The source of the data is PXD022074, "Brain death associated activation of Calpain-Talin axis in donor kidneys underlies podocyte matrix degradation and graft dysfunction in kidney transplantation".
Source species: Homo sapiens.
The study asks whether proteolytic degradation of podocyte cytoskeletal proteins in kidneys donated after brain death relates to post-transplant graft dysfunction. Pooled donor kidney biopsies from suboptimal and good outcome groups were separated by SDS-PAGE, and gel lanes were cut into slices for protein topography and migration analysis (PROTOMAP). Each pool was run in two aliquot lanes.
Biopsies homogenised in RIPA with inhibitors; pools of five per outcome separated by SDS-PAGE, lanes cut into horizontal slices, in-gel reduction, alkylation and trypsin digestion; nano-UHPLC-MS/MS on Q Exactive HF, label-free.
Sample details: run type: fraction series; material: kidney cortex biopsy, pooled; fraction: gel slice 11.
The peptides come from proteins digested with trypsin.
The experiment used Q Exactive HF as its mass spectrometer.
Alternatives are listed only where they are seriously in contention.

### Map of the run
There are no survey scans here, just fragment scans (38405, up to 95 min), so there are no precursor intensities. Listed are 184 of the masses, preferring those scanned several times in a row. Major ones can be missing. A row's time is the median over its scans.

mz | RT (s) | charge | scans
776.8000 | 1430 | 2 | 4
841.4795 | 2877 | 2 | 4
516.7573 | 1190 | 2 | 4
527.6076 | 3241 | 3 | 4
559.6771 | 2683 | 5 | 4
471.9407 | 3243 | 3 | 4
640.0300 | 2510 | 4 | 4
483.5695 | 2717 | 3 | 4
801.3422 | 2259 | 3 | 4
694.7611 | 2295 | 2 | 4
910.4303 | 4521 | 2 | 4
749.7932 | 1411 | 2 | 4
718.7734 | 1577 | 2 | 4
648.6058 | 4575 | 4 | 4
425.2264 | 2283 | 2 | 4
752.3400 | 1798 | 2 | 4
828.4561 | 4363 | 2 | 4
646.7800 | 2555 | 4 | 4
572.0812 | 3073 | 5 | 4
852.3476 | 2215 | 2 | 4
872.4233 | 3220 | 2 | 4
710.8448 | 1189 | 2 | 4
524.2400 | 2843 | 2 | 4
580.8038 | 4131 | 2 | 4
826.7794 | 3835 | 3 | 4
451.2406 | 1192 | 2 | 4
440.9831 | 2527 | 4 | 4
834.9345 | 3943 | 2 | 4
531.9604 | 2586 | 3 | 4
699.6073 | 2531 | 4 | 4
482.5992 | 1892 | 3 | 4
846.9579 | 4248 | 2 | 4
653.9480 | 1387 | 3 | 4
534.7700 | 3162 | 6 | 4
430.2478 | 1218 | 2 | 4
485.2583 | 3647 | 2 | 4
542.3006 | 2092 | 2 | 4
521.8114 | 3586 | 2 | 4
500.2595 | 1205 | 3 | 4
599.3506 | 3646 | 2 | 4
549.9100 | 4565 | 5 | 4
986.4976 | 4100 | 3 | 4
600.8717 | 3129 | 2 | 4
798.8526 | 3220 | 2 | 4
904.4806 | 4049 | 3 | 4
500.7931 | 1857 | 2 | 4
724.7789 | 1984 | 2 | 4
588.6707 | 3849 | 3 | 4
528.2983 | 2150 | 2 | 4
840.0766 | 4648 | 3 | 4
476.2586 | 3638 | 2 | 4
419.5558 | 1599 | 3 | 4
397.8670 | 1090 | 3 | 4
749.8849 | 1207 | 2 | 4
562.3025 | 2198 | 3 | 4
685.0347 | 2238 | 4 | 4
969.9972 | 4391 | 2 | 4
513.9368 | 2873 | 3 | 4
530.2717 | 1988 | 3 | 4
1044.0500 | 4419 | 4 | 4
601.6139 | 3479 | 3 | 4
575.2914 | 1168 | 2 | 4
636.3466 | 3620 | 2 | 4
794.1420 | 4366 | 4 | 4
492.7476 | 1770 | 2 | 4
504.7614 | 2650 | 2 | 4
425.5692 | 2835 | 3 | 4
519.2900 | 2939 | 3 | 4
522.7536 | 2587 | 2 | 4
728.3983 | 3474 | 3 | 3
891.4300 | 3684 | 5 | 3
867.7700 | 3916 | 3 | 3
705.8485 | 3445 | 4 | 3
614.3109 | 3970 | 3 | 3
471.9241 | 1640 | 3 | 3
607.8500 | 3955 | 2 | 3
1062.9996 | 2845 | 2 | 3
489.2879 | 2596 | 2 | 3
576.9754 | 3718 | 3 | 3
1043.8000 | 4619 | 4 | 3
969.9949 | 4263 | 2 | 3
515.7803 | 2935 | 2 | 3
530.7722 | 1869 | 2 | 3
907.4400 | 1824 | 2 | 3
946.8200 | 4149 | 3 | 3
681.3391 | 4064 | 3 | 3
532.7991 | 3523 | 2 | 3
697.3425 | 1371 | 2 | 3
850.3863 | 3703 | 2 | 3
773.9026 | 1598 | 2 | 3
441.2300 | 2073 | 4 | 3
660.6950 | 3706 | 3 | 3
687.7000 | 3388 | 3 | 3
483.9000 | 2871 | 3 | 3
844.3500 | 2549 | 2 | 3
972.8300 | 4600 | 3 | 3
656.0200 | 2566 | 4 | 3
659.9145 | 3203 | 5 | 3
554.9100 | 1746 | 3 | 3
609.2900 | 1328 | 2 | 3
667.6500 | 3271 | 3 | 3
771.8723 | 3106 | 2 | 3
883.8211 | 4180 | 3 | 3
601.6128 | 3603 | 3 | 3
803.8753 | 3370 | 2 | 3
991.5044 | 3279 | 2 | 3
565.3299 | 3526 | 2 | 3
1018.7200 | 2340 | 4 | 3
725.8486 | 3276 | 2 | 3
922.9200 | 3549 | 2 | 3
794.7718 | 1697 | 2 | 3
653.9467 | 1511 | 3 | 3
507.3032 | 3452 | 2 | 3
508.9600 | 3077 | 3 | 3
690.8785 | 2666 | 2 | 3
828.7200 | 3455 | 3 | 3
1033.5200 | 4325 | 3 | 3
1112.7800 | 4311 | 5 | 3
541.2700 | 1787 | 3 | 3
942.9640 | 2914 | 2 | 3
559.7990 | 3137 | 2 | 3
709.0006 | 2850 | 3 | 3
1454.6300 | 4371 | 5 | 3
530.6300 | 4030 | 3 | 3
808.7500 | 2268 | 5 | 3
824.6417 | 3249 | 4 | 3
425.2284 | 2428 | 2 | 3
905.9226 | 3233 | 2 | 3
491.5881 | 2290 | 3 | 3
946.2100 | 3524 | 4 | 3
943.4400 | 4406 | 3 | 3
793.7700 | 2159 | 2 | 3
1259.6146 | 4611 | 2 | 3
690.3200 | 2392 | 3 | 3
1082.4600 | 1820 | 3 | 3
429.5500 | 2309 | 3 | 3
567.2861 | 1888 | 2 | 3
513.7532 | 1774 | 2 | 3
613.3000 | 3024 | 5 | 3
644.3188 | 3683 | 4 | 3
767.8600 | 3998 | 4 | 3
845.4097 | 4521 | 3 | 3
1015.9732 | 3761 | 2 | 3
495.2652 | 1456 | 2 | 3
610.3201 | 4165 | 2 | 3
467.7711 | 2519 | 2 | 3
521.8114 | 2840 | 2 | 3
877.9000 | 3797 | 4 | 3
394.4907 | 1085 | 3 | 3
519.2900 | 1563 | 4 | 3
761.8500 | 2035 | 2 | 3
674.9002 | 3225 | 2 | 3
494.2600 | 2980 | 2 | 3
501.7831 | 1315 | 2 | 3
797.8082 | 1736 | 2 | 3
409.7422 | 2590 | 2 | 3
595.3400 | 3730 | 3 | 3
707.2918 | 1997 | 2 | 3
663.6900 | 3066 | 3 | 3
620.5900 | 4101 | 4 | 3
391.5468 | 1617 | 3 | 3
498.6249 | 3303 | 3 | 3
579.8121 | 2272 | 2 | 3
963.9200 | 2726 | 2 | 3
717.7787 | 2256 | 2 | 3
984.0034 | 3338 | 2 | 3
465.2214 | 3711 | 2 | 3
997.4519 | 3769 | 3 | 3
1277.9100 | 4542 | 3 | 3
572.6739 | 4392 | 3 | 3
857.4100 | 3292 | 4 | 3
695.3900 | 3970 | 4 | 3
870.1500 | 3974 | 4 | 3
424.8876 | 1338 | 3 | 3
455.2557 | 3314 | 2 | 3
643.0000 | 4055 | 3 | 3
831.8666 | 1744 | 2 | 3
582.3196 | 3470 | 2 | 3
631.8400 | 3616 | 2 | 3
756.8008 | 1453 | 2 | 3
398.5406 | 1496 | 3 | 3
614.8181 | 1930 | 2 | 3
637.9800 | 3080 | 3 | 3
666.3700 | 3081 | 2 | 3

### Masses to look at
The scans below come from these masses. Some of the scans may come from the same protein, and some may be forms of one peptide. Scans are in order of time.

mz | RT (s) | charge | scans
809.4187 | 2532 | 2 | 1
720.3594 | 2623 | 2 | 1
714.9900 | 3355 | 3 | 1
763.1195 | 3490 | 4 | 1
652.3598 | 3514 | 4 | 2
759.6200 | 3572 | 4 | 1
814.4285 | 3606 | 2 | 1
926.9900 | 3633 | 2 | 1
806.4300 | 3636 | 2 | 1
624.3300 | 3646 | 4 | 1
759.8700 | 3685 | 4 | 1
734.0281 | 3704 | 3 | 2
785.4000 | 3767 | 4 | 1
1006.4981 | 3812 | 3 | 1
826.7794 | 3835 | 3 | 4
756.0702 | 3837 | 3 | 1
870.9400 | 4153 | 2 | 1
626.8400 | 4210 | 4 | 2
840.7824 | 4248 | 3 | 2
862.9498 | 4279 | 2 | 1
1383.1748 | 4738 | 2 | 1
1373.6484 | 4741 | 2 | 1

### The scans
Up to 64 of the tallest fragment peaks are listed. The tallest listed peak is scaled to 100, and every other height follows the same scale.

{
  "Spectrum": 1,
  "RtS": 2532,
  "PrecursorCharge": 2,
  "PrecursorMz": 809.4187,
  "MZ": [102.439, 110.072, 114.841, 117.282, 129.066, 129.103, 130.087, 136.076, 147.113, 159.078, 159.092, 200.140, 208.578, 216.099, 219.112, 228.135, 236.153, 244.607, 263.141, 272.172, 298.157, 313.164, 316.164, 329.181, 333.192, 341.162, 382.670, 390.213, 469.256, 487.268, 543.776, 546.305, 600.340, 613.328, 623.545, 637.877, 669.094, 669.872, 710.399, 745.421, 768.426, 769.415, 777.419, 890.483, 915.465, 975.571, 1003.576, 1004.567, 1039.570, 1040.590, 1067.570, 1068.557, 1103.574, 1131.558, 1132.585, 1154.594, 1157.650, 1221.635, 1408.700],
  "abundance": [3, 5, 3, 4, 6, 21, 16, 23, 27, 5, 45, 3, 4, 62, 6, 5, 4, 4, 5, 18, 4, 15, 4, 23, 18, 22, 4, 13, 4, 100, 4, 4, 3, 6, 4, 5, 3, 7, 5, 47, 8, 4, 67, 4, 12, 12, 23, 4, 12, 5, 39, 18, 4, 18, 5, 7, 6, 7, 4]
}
Possible identities:
- TNLAM[+15.9949]M[+15.9949]RPALPGWK, near certain
Ions assigned: y1+ = 147.11, y2+ = 333.19, y3+ = 390.21, y4+ = 487.27, y5+ = 600.34, y7+ = 768.43, b2+ = 216.10, b3+ = 329.18, b10+ = 1131.56, y1-H2O+ = 129.10, y1-NH3+ = 130.09, y2-NH3+ = 316.16, y4-H2O+ = 469.26, b10-CH4SO+ = 1067.57, b12-CH4SO+ = 1221.64, a10+ = 1103.57, precursor-CH4SO++ = 777.42, NL-CO internal = 200.14, NL internal = 228.14, PGW internal = 341.16, imm. W = 159.09

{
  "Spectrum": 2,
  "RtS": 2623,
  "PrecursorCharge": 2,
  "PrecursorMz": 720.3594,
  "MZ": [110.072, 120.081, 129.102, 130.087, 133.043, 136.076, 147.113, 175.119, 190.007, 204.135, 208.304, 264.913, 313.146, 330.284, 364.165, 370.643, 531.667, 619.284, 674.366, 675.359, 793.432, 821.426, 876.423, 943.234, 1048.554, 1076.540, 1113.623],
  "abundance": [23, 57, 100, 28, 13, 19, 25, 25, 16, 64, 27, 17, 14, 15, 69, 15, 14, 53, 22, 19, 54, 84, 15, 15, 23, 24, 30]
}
Possible identities:
- [+42.0106]-RYVAAAFPSAC[+57.0215]GK, long shot
Ions assigned: y1+ = 147.11, y2+ = 204.14, y3+ = 364.17, y6+ = 619.28, b6+ = 674.37, b7+ = 821.43, b10+ = 1076.54, y1-H2O+ = 129.10, y1-NH3+ = 130.09, a7+ = 793.43, a10+ = 1048.55, imm. F = 120.08, imm. C(cam) = 133.04, imm. Y = 136.08

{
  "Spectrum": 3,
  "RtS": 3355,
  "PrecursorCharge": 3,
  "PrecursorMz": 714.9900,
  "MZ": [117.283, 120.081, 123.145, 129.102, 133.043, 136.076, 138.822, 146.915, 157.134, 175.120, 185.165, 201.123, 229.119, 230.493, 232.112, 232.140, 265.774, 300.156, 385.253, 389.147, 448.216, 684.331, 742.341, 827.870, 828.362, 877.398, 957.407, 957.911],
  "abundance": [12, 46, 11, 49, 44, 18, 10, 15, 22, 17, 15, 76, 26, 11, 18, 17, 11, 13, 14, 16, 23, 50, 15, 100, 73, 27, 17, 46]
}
Possible identities:
- VEC[+57.0215]VGDDIAWMRFDSEGR via the M+1 peak, very likely
Ions assigned: y1+ = 175.12, y2+ = 232.14, y4+ = 448.22, y11++ = 684.33, y14++ = 827.87, y15++ = 877.40, y16++ = 957.41, b2+ = 229.12, b3+ = 389.15, a2+ = 201.12, DIA internal = 300.16, imm. F = 120.08, imm. C(cam) = 133.04, y16++ iso1 = 957.91

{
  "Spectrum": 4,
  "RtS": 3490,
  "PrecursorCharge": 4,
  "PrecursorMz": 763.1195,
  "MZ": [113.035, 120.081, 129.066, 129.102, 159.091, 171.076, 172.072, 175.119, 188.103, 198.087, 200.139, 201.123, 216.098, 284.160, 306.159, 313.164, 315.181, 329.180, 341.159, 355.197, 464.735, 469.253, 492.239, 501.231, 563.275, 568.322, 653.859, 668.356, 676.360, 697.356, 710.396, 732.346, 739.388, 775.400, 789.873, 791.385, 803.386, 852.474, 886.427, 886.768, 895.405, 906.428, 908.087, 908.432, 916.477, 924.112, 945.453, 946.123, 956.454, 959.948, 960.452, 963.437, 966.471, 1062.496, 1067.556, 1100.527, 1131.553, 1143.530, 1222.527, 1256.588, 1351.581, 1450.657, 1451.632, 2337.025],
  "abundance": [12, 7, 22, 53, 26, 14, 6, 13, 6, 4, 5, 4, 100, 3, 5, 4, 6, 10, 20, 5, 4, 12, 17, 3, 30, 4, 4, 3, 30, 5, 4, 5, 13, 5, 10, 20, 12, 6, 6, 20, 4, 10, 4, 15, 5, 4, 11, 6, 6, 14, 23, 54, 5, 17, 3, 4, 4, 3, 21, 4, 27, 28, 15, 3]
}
Relative to scan 1, this peptide measures about 1431.63 Da heavier. Shared peaks include that scan's b2+, b3+ and b10+.
Possible identities:
- TNLAM[+15.9949]M[+15.9949]RPALPGWKVEC[+57.0215]VGDDIAWMR, near certain
Ions assigned: y1+ = 175.12, y2+ = 306.16, y3+ = 492.24, y4+ = 563.28, y5+ = 676.36, y6+ = 791.39, y7+ = 906.43, y8+ = 963.44, y9+ = 1062.50, y10+ = 1222.53, y11+ = 1351.58, y12+ = 1450.66, y13++ = 789.87, y16++ = 959.95, y19++ = 1100.53, y24+++ = 945.45, b2+ = 216.10, b3+ = 329.18, b10+ = 1131.55, b2-H2O+ = 198.09, b9-NH3++ = 501.23, a2+ = 188.10, WK internal = 315.18, PGW internal = 341.16, PGWK internal = 469.25, PGWKV internal = 568.32, imm. W = 159.09, y16++ iso1 = 960.45

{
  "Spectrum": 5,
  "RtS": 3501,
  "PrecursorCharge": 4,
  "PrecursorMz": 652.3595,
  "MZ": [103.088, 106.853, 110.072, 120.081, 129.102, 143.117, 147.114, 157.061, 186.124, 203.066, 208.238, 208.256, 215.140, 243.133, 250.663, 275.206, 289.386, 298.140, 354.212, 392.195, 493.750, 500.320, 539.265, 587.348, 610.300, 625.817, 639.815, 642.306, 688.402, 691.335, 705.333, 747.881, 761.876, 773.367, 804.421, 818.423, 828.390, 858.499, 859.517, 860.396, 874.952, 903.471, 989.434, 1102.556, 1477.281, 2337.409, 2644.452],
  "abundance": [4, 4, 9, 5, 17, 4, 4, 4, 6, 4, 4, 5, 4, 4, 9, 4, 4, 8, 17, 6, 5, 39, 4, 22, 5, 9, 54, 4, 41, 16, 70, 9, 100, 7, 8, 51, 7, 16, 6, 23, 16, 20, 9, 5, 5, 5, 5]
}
Possible identities:
- LARDEGWLAEHMLILGITSPAGKK, near certain
Ions assigned: y1+ = 147.11, y2+ = 275.21, y5+ = 500.32, y5++ = 250.66, y6+ = 587.35, y7+ = 688.40, y9+ = 858.50, b7+ = 828.39, b11++ = 639.82, b12++ = 705.33, b13++ = 761.88, b14++ = 818.42, b15++ = 874.95, b16++ = 903.47, y1-H2O+ = 129.10, GK internal = 186.12, IT internal = 215.14, PAGK internal = 354.21, imm. H = 110.07

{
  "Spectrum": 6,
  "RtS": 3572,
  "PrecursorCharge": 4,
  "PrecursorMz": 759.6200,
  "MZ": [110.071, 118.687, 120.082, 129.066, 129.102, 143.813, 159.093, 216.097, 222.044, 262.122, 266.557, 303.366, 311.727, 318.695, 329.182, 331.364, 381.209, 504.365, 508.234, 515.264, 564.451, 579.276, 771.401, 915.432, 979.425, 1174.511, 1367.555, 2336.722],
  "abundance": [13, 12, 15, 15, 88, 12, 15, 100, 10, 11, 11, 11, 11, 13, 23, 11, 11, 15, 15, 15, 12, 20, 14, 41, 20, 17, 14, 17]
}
Possible identities:
- TNLAMMRPALPGWKVEC[+57.0215]VGDDIAWM[+15.9949]R via the M+2 peak, toss-up
- TNLAMMRPALPGWKVEC[+57.0215]VGDDIAW[+15.9949]MR via the M+2 peak, long shot
Ions assigned (top candidate): y3+ = 508.23, y4+ = 579.28, y8+ = 979.43, y11+ = 1367.56, b2+ = 216.10, b3+ = 329.18, y8-CH4SO+ = 915.43, imm. W = 159.09

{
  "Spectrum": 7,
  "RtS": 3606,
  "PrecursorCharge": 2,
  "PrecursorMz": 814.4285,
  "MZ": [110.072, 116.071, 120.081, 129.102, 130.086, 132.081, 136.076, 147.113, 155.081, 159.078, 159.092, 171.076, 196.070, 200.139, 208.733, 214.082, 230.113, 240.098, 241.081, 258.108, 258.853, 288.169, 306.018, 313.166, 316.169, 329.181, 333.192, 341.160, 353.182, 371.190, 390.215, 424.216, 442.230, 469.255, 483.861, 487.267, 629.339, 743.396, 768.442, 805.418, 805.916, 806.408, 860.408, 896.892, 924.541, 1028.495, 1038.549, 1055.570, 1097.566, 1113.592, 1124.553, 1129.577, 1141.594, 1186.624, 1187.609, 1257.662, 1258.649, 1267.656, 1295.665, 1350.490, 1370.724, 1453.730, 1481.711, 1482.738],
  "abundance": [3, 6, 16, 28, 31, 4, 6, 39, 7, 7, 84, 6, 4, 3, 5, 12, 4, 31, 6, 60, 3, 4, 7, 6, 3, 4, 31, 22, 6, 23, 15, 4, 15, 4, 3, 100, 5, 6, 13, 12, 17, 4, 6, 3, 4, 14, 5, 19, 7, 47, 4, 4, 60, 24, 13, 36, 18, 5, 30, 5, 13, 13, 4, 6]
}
Against scan 1, the neutral mass is about 10.02 Da heavier. Shared peaks include that scan's y1+, y2+, y3+, y4+ and y7+. Shifted by that mass: that scan's b10+ to 1141.59.
Possible identities:
- [+42.0106]-TNLAMMRPALPGWK, likely
Ions assigned: y1+ = 147.11, y2+ = 333.19, y3+ = 390.22, y4+ = 487.27, y7+ = 768.44, y8+ = 924.54, y9+ = 1055.57, y10+ = 1186.62, y11+ = 1257.66, y11++ = 629.34, b2+ = 258.11, b3+ = 371.19, b4+ = 442.23, b7+ = 860.41, b9+ = 1028.50, b10+ = 1141.59, b12+ = 1295.67, y1-H2O+ = 129.10, y1-NH3+ = 130.09, y2-NH3+ = 316.17, y4-H2O+ = 469.26, y9-NH3+ = 1038.55, b2-H2O+ = 240.10, b2-NH3+ = 241.08, b3-H2O+ = 353.18, b4-H2O+ = 424.22, b10-NH3+ = 1124.55, a1+ = 116.07, a2+ = 230.11, a10+ = 1113.59, precursor-H2O++ = 805.42, precursor-NH3++ = 805.92, PG internal = 155.08, PGW internal = 341.16, imm. W = 159.09

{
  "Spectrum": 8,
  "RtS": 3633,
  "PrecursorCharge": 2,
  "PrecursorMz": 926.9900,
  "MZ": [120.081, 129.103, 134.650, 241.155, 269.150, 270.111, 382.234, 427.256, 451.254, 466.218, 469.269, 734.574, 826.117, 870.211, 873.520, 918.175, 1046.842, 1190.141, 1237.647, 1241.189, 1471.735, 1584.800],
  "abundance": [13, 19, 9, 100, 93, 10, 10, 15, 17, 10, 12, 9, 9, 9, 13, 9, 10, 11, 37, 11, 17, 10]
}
Possible identities:
- [+26.0157]-EIISFGSGYGGNSLLGKK, toss-up
Ions assigned: y9+ = 873.52, y13+ = 1237.65, y15+ = 1471.74, b2+ = 269.15, b3+ = 382.23, b4+ = 469.27, y1-H2O+ = 129.10, b4-H2O+ = 451.25, a2+ = 241.16, imm. F = 120.08

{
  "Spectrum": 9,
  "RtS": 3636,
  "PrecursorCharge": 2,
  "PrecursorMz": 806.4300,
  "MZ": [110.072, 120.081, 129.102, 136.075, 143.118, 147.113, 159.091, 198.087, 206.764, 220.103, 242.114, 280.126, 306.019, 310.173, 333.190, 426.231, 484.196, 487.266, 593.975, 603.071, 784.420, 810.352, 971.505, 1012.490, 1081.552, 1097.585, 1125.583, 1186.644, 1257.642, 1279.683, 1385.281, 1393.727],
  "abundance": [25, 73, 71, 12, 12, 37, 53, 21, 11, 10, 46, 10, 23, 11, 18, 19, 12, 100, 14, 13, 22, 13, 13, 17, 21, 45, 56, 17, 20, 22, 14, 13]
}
Compared with scan 1, the neutral mass is about 5.98 Da lighter. Shared peaks include scan 1's y1+, y2+ and y4+. Shifted by that mass: scan 1's b10+ to 1125.58.
Possible identities:
- [+26.0157]-TNLAMMRPALPGWK, likely
Ions assigned: y1+ = 147.11, y2+ = 333.19, y4+ = 487.27, y10+ = 1186.64, y11+ = 1257.64, b2+ = 242.11, b4+ = 426.23, b9+ = 1012.49, b10+ = 1125.58, b12+ = 1279.68, y1-H2O+ = 129.10, a10+ = 1097.59, imm. W = 159.09

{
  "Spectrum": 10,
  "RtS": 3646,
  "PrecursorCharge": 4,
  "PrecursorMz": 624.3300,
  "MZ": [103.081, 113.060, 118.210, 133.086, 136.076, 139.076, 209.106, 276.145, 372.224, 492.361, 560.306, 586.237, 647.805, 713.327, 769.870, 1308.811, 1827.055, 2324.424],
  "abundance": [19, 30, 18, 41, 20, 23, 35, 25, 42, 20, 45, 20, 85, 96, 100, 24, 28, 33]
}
Possible identities:
- LARDEGW[+15.9949]LAEHMLILGITSPAGK, long shot
Ions assigned: y4+ = 372.22, y6+ = 560.31, b11++ = 647.81, b12++ = 713.33, b13++ = 769.87

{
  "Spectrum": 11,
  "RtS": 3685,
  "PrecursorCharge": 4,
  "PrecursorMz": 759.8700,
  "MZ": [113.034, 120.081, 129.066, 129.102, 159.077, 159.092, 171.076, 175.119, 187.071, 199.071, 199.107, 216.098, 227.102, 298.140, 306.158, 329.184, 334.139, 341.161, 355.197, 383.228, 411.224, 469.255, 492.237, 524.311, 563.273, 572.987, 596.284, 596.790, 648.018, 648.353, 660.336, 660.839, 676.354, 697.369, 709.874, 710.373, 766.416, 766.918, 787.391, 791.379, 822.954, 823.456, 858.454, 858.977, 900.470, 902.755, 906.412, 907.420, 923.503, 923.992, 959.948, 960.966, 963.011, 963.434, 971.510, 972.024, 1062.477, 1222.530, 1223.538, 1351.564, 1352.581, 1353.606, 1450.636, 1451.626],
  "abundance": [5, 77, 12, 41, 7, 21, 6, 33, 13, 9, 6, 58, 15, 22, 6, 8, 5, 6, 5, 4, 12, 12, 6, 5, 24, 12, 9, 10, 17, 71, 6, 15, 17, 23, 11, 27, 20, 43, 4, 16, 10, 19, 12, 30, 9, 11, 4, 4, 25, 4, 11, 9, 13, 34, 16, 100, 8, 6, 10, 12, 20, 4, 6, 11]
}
Possible identities:
- TNLAM[+15.9949]MRPALPGWKVEC[+57.0215]VGDDIAWMR via the M+3 peak, toss-up
- TNLAMM[+15.9949]RPALPGWKVEC[+57.0215]VGDDIAWMR via the M+3 peak, toss-up
Ions assigned (top candidate): y1+ = 175.12, y2+ = 306.16, y3+ = 492.24, y4+ = 563.27, y5+ = 676.35, y6+ = 791.38, y7+ = 906.41, y8+ = 963.43, y10+ = 1222.53, y11+ = 1351.56, y12+ = 1450.64, y16++ = 959.95, b2+ = 216.10, b3+ = 329.18, b2-NH3+ = 199.07, PGW internal = 341.16, PGWK internal = 469.26, imm. W = 159.09, y7+ iso1 = 907.42, y10+ iso1 = 1223.54

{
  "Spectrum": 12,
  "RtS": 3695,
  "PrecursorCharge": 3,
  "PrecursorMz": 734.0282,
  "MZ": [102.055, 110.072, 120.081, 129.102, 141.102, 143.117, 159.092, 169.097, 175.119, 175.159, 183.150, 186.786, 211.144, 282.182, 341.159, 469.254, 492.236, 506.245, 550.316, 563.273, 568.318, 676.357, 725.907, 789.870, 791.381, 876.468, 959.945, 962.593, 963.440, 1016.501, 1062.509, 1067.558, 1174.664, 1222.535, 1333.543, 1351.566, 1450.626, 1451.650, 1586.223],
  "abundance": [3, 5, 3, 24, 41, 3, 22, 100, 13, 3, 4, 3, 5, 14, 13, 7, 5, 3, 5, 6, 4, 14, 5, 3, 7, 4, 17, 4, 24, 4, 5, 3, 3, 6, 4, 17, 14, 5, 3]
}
Against scan 4, this peptide measures about 849.39 Da lighter. The peaks in common include that scan's y6+, y8+, y9+, y10+, y11+, y12+, y13++ and y16++.
Possible identities:
- PALPGWKVEC[+57.0215]VGDDIAWMR, near certain
Ions assigned: y1+ = 175.12, y3+ = 492.24, y4+ = 563.27, y5+ = 676.36, y6+ = 791.38, y8+ = 963.44, y9+ = 1062.51, y10+ = 1222.54, y11+ = 1351.57, y12+ = 1450.63, y13++ = 789.87, y16++ = 959.95, y17++ = 1016.50, b2+ = 169.10, b3+ = 282.18, y11-H2O+ = 1333.54, a2+ = 141.10, LP-CO internal = 183.15, LP internal = 211.14, PGW internal = 341.16, PGWK internal = 469.25, PGWKV internal = 568.32, imm. E = 102.06, imm. W = 159.09

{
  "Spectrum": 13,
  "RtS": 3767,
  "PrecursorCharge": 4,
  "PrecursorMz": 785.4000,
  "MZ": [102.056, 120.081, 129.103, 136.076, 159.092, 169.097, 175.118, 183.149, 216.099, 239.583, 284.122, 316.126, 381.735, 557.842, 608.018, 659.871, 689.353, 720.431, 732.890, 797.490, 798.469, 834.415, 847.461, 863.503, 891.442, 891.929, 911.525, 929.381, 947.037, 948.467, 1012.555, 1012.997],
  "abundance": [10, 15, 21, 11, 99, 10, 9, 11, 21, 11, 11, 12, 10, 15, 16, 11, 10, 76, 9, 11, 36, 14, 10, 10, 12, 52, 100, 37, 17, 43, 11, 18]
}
Possible identities:
- QC[+57.0215]PIM[+15.9949]DPAWEAPEGVPIDAIIFGGRRPK via the M+2 peak, toss-up
- QC[+57.0215]PIMDPAW[+15.9949]EAPEGVPIDAIIFGGRRPK via the M+2 peak, long shot
Ions assigned (top candidate): y10++ = 557.84, y13++ = 720.43, y15++ = 798.47, y17++ = 911.53, y17+++ = 608.02, y18++ = 947.04, b8+ = 929.38, y1-H2O+ = 129.10, PA internal = 169.10, DPA internal = 284.12, WE internal = 316.13, imm. E = 102.06, imm. F = 120.08, imm. W = 159.09

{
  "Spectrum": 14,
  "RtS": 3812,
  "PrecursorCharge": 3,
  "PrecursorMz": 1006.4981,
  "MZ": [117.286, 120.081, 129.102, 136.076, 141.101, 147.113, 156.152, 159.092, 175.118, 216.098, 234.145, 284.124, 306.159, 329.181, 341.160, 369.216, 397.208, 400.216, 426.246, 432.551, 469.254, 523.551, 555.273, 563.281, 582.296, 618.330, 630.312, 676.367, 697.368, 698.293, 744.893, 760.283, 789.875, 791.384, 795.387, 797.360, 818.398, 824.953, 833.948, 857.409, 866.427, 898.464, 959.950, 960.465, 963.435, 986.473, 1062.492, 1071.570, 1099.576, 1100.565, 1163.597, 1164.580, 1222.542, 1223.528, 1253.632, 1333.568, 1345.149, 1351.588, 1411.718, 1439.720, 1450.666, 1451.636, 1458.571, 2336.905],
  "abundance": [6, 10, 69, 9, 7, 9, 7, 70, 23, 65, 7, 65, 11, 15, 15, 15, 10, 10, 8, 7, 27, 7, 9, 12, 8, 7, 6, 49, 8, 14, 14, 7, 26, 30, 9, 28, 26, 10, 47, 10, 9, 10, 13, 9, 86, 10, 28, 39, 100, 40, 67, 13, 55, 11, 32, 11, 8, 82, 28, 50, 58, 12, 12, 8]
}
Relative to scan 4, this peptide measures about 31.98 Da lighter. Shared peaks include scan 4's y6+, y8+, y9+, y10+, y11+, y12+, y13++ and y16++. Moved by the same mass: scan 4's b10+ to 1099.58.
Possible identities:
- TNLAMMRPALPGWKVEC[+57.0215]VGDDIAWMR, very likely
Ions assigned: y1+ = 175.12, y2+ = 306.16, y4+ = 563.28, y5+ = 676.37, y6+ = 791.38, y8+ = 963.44, y9+ = 1062.49, y10+ = 1222.54, y11+ = 1351.59, y12+ = 1450.67, y13++ = 789.88, y16++ = 959.95, y23++ = 1345.15, b2+ = 216.10, b3+ = 329.18, b4+ = 400.22, b7+ = 818.40, b9+ = 986.47, b10+ = 1099.58, b12+ = 1253.63, b13+ = 1439.72, b15++ = 833.95, b16++ = 898.46, y11-H2O+ = 1333.57, b12-H2O++ = 618.33, b15-H2O++ = 824.95, PGW internal = 341.16, PGWK internal = 469.25, PGWKVE internal = 697.37, imm. W = 159.09

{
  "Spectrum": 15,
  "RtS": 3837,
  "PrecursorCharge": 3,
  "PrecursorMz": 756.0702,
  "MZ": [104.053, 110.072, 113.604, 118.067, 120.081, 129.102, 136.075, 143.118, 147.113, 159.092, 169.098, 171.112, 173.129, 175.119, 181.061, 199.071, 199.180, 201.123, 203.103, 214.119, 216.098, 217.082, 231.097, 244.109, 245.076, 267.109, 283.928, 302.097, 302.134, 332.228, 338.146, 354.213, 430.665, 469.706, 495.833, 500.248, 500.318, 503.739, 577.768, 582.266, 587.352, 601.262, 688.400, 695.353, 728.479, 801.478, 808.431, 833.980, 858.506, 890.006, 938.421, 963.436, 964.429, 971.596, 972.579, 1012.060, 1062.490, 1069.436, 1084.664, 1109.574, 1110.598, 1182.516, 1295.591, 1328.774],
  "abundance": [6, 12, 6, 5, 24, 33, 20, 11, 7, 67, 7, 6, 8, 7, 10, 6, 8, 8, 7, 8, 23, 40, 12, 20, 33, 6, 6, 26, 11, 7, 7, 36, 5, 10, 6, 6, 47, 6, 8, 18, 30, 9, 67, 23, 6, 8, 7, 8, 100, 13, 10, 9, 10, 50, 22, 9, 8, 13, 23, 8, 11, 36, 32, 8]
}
Compared with scan 5, this peptide measures about 340.22 Da lighter. The peaks in common include scan 5's y1+, y5+, y6+, y7+ and y9+. Moved by the same mass, divided by the ion's charge: scan 5's b11++ to 469.71 (b8++ here).
Possible identities:
- DEGWLAEHMLILGITSPAGKK, near certain
Ions assigned: y1+ = 147.11, y3+ = 332.23, y5+ = 500.32, y6+ = 587.35, y7+ = 688.40, y8+ = 801.48, y9+ = 858.51, y10+ = 971.60, y11+ = 1084.66, y13+ = 1328.77, y17++ = 890.01, b2+ = 245.08, b3+ = 302.10, b5+ = 601.26, b8++ = 469.71, b9+ = 1069.44, b10+ = 1182.52, b11+ = 1295.59, y1-H2O+ = 129.10, a2+ = 217.08, LG-CO internal = 143.12, PA internal = 169.10, LG internal = 171.11, GW internal = 244.11, EH internal = 267.11, AEH internal = 338.15, PAGK internal = 354.21, WLAE internal = 500.25, imm. M = 104.05, imm. H = 110.07, imm. W = 159.09

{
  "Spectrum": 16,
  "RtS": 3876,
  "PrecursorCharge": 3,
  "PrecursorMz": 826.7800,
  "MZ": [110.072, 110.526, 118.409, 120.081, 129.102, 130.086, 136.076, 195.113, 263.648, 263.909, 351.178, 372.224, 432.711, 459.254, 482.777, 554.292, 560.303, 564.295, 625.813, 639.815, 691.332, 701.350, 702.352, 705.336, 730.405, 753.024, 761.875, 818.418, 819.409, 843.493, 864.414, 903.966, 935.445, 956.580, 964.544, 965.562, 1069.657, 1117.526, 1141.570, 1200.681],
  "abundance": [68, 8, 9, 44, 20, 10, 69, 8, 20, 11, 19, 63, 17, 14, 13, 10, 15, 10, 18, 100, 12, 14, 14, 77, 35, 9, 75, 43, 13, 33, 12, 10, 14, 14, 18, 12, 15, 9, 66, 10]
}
Compared with scan 5, the neutral mass is about 128.09 Da lighter. Recurring here: that scan's b11++, b12++, b13++ and b14++. Shifted by that mass: scan 5's y5+ to 372.22 (y4+ here), y6+ to 459.25 (y5+ here), y7+ to 560.30 (y6+ here), y9+ to 730.41 (y8+ here).
Possible identities:
- LARDEGWLAEHMLILGITSPAGK, very likely
Ions assigned: y4+ = 372.22, y5+ = 459.25, y6+ = 560.30, y8+ = 730.41, y9+ = 843.49, y10+ = 956.58, y11+ = 1069.66, b10+ = 1141.57, b11++ = 639.82, b12++ = 705.34, b13++ = 761.88, b14++ = 818.42, y1-H2O+ = 129.10, y1-NH3+ = 130.09, imm. H = 110.07

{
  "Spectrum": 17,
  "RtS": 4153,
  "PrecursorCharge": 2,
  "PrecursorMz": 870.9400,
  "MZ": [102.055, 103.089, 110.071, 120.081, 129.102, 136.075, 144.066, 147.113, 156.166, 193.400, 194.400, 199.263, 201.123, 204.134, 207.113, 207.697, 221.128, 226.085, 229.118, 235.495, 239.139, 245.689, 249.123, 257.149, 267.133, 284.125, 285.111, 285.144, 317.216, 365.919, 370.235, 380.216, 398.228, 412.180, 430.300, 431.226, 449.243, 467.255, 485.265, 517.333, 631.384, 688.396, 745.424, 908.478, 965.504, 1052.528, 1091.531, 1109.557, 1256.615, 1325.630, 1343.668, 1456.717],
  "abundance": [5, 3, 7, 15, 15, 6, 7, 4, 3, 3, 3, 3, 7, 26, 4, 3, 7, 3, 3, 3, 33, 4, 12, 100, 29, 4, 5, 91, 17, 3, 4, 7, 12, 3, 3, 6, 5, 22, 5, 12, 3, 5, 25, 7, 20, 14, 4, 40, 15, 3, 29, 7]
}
Possible identities:
- [+42.0106]-EIISFGSGYGGNSLLGK, likely
Ions assigned: y1+ = 147.11, y2+ = 204.13, y3+ = 317.22, y4+ = 430.30, y5+ = 517.33, y6+ = 631.38, y7+ = 688.40, y8+ = 745.42, y9+ = 908.48, y10+ = 965.50, y11+ = 1052.53, y12+ = 1109.56, y13+ = 1256.62, y14+ = 1343.67, y15+ = 1456.72, b2+ = 285.14, b3+ = 398.23, b4+ = 485.27, y1-H2O+ = 129.10, y12-H2O+ = 1091.53, y14-H2O+ = 1325.63, b2-H2O+ = 267.13, b3-H2O+ = 380.22, b4-H2O+ = 467.26, a1+ = 144.07, a2+ = 257.15, a3+ = 370.24, IS internal = 201.12, imm. E = 102.06, imm. F = 120.08, imm. Y = 136.08

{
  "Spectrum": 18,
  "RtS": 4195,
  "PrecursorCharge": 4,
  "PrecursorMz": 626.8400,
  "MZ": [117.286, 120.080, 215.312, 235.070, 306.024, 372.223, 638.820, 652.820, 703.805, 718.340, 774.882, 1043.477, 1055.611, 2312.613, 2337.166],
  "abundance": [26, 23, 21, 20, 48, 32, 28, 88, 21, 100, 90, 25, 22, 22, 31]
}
Possible identities: unidentified

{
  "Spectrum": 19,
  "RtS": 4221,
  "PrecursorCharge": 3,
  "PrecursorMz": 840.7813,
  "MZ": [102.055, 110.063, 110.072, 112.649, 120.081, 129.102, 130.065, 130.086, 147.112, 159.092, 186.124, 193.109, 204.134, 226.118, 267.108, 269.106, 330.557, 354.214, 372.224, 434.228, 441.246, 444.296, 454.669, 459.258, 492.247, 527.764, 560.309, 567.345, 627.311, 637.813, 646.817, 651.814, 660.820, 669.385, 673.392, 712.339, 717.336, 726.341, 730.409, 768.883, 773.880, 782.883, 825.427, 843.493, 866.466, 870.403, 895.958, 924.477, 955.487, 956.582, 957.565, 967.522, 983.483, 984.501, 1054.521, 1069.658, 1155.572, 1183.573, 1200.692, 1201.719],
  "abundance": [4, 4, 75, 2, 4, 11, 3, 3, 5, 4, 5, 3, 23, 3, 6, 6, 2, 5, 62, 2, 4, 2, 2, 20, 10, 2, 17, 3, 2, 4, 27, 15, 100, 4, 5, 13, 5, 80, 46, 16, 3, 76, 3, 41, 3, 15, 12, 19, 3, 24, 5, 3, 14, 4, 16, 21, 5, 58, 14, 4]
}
Compared with scan 16, this peptide measures about 42.00 Da heavier. Recurring here: that scan's y4+, y5+, y6+, y8+, y9+, y10+ and y11+. Shifted by that mass, divided by the ion's charge: scan 16's b10+ to 1183.57, b11++ to 660.82, b12++ to 726.34, b13++ to 782.88.
Possible identities:
- [+42.0106]-LARDEGWLAEHMLILGITSPAGK, toss-up
Ions assigned: y1+ = 147.11, y2+ = 204.13, y4+ = 372.22, y5+ = 459.26, y6+ = 560.31, y7+ = 673.39, y8+ = 730.41, y9+ = 843.49, y10+ = 956.58, y11+ = 1069.66, y12+ = 1200.69, y13++ = 669.39, b5+ = 627.31, b7+ = 870.40, b8+ = 983.48, b8++ = 492.25, b9+ = 1054.52, b9++ = 527.76, b10+ = 1183.57, b11++ = 660.82, b12++ = 726.34, b13++ = 782.88, b15++ = 895.96, b16++ = 924.48, y1-H2O+ = 129.10, y1-NH3+ = 130.09, y2-H2O+ = 186.12, y4-H2O+ = 354.21, y5-H2O+ = 441.25, b11-H2O++ = 651.81, b12-H2O++ = 717.34, b13-H2O++ = 773.88, a10+ = 1155.57, PAG internal = 226.12, EH internal = 267.11, HM internal = 269.11, imm. E = 102.06, imm. H = 110.07, imm. W = 159.09

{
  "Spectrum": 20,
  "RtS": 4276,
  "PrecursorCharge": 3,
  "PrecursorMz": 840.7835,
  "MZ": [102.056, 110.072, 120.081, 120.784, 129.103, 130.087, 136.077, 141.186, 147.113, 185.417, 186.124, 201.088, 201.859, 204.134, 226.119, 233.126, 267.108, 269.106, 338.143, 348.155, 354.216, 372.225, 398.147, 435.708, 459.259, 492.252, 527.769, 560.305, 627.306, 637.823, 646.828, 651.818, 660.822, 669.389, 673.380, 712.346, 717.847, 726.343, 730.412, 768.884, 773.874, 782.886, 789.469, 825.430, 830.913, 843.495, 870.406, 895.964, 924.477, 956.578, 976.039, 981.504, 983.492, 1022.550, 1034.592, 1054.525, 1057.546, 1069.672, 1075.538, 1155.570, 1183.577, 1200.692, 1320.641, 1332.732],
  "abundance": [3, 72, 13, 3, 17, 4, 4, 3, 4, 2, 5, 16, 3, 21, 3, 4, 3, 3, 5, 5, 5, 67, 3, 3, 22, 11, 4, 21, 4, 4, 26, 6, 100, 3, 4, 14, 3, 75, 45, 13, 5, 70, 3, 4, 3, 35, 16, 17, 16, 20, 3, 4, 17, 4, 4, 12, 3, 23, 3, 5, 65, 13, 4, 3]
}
Possible identities:
- [+42.0106]-LARDEGWLAEHMLILGITSPAGK, toss-up
Ions assigned: y1+ = 147.11, y2+ = 204.13, y4+ = 372.23, y5+ = 459.26, y6+ = 560.31, y7+ = 673.38, y8+ = 730.41, y9+ = 843.50, y10+ = 956.58, y11+ = 1069.67, y12+ = 1200.69, y13++ = 669.39, b5+ = 627.31, b7+ = 870.41, b7++ = 435.71, b8+ = 983.49, b8++ = 492.25, b9+ = 1054.53, b9++ = 527.77, b10+ = 1183.58, b11+ = 1320.64, b11++ = 660.82, b12++ = 726.34, b13++ = 782.89, b15++ = 895.96, b16++ = 924.48, y1-H2O+ = 129.10, y1-NH3+ = 130.09, y2-H2O+ = 186.12, y4-H2O+ = 354.22, b11-H2O++ = 651.82, b13-H2O++ = 773.87, b14-NH3++ = 830.91, b18-H2O++ = 1022.55, AE internal = 201.09, PAG internal = 226.12, EH internal = 267.11, HM internal = 269.11, EHM internal = 398.15, imm. E = 102.06, imm. H = 110.07

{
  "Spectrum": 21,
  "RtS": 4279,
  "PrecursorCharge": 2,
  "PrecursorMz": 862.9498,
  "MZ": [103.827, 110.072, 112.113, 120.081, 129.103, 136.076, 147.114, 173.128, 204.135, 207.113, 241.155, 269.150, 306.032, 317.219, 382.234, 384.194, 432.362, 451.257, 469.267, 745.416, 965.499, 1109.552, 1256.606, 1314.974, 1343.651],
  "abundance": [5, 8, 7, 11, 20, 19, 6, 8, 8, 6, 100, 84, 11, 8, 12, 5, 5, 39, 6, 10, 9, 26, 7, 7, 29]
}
Possible identities:
- [+26.0157]-EIISFGSGYGGNSLLGK, very likely
Ions assigned: y1+ = 147.11, y2+ = 204.14, y3+ = 317.22, y8+ = 745.42, y10+ = 965.50, y12+ = 1109.55, y13+ = 1256.61, y14+ = 1343.65, b2+ = 269.15, b3+ = 382.23, b4+ = 469.27, y1-H2O+ = 129.10, b4-H2O+ = 451.26, a2+ = 241.16, imm. F = 120.08, imm. Y = 136.08

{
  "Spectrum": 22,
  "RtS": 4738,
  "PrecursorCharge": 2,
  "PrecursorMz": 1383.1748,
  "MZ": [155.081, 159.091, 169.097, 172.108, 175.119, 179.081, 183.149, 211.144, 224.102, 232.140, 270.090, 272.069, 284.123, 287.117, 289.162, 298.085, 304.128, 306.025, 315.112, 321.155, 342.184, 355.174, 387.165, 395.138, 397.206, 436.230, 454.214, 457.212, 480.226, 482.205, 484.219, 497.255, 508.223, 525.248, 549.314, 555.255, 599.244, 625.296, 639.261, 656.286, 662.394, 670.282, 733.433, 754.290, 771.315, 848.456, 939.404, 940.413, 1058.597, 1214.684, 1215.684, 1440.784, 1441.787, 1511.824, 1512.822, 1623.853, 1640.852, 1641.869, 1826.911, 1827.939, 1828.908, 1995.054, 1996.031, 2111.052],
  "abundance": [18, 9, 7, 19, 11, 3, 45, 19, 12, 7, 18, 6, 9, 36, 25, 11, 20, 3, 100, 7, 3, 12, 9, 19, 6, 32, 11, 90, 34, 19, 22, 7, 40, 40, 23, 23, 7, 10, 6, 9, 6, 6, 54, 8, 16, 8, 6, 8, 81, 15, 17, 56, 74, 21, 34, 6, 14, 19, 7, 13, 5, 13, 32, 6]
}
Possible identities:
- [+26.0157]-QC[+57.0215]PIMDPAWEAPEGVPIDAIIFGGR, very likely
Ions assigned: y1+ = 175.12, y2+ = 232.14, y3+ = 289.16, y4+ = 436.23, y5+ = 549.31, y6+ = 662.39, y7+ = 733.43, y8+ = 848.46, y10+ = 1058.60, y12+ = 1214.68, y14+ = 1440.78, y15+ = 1511.82, y16+ = 1640.85, y19+ = 1995.05, b1+ = 155.08, b2+ = 315.11, b4+ = 525.25, b5+ = 656.29, b6+ = 771.32, b8+ = 939.40, y16-NH3+ = 1623.85, b2-NH3+ = 298.09, b3-NH3+ = 395.14, b4-NH3+ = 508.22, b5-NH3+ = 639.26, b6-NH3+ = 754.29, a2+ = 287.12, a4+ = 497.26, PA internal = 169.10, PI-CO internal = 183.15, PI internal = 211.14, DPA internal = 284.12, PIM internal = 342.18, PAW internal = 355.17, AWE internal = 387.17, PIDA internal = 397.21, PIMD internal = 457.21, PAWE internal = 484.22, PAWEA internal = 555.26, PIMDPA internal = 625.30, imm. W = 159.09, y12+ iso1 = 1215.68, y14+ iso1 = 1441.79, y15+ iso1 = 1512.82, y16+ iso1 = 1641.87

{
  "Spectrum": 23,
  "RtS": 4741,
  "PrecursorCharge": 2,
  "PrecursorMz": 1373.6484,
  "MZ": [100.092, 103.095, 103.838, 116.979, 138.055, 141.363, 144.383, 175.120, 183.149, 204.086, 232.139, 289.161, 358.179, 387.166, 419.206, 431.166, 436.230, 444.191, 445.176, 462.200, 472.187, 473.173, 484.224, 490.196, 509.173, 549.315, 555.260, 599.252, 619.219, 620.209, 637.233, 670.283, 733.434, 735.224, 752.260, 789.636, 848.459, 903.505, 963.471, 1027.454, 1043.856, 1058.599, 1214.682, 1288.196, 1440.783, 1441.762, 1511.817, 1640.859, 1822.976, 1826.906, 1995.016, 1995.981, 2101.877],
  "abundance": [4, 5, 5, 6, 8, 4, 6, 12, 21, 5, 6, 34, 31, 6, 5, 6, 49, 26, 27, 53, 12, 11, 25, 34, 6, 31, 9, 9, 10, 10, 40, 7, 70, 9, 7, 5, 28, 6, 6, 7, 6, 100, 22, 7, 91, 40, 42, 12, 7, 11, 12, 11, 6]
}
Relative to scan 22, this peptide measures about 19.05 Da lighter. The peaks in common include scan 22's y7+, y8+, y10+, y12+, y14+, y15+, y16+ and y19+. Shifted by that mass: scan 22's b5+ to 637.23, b6+ to 752.26.
Possible identities:
- QC[+47.9847]PIM[+15.9949]DPAWEAPEGVPIDAIIFGGR, very likely
Ions assigned: y1+ = 175.12, y2+ = 232.14, y3+ = 289.16, y4+ = 436.23, y5+ = 549.32, y7+ = 733.43, y8+ = 848.46, y10+ = 1058.60, y12+ = 1214.68, y14+ = 1440.78, y15+ = 1511.82, y16+ = 1640.86, y19+ = 1995.02, b4+ = 490.20, b5+ = 637.23, b6+ = 752.26, y4-NH3+ = 419.21, b4-H2O+ = 472.19, b4-NH3+ = 473.17, b5-H2O+ = 619.22, b5-NH3+ = 620.21, b6-NH3+ = 735.22, a4+ = 462.20, PIM[+15.9949] internal = 358.18, AWE internal = 387.17, C[+47.9847]PIM[+15.9949] internal = 509.17

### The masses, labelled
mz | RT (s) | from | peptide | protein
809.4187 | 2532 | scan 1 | TNLAM[+15.9949]M[+15.9949]RPALPGWK | PCK2
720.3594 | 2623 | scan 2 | [+42.0106]-RYVAAAFPSAC[+57.0215]GK (only a guess) | PCK2, if the peptide is right
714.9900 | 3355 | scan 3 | VEC[+57.0215]VGDDIAWMRFDSEGR via the M+1 peak | PCK2
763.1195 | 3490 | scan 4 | TNLAM[+15.9949]M[+15.9949]RPALPGWKVEC[+57.0215]VGDDIAWMR | PCK2
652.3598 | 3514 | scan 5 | LARDEGWLAEHMLILGITSPAGKK | PCK2
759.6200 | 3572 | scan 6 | TNLAMMRPALPGWKVEC[+57.0215]VGDDIAWM[+15.9949]R via the M+2 peak (only a guess) | PCK2, if the peptide is right
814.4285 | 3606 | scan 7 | [+42.0106]-TNLAMMRPALPGWK (uncertain) | PCK2, if the peptide is right
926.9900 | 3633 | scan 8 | [+26.0157]-EIISFGSGYGGNSLLGKK (only a guess) | PCK2 (or a close relative), if the peptide is right
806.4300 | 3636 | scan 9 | [+26.0157]-TNLAMMRPALPGWK (uncertain) | PCK2, if the peptide is right
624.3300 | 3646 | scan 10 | LARDEGW[+15.9949]LAEHMLILGITSPAGK (only a guess) | PCK2, if the peptide is right
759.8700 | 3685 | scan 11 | TNLAM[+15.9949]MRPALPGWKVEC[+57.0215]VGDDIAWMR via the M+3 peak (site uncertain) | PCK2
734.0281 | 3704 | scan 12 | PALPGWKVEC[+57.0215]VGDDIAWMR | PCK2
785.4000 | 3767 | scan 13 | QC[+57.0215]PIM[+15.9949]DPAWEAPEGVPIDAIIFGGRRPK via the M+2 peak (only a guess) | PCK2, if the peptide is right
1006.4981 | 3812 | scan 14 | TNLAMMRPALPGWKVEC[+57.0215]VGDDIAWMR | PCK2
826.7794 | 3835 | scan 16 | LARDEGWLAEHMLILGITSPAGK | PCK2
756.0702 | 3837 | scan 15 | DEGWLAEHMLILGITSPAGKK | PCK2
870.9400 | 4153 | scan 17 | [+42.0106]-EIISFGSGYGGNSLLGK (uncertain) | PCK2 (or a close relative), if the peptide is right
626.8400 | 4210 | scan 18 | unassigned | -
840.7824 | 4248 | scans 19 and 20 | [+42.0106]-LARDEGWLAEHMLILGITSPAGK (uncertain) | PCK2, if the peptide is right
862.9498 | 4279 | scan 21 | [+26.0157]-EIISFGSGYGGNSLLGK | PCK2 (or a close relative)
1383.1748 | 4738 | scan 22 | [+26.0157]-QC[+57.0215]PIMDPAWEAPEGVPIDAIIFGGR | PCK2
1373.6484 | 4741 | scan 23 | QC[+47.9847]PIM[+15.9949]DPAWEAPEGVPIDAIIFGGR | PCK2

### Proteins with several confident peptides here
- Scans 1, 3, 4, 5, 11, 12, 14, 15, 16, 21, 22 and 23: 9 peptides of Phosphoenolpyruvate carboxykinase [GTP], mitochondrial (PCK2, Q16822). These scans cover residues 245-261, 272-295, 309-340 and 430-454 of its 640 residues. 1 of the peptides could also come from a close relative. Scans 2, 6, 7, 8, 9, 10, 13, 17, 19 and 20 may belong here too.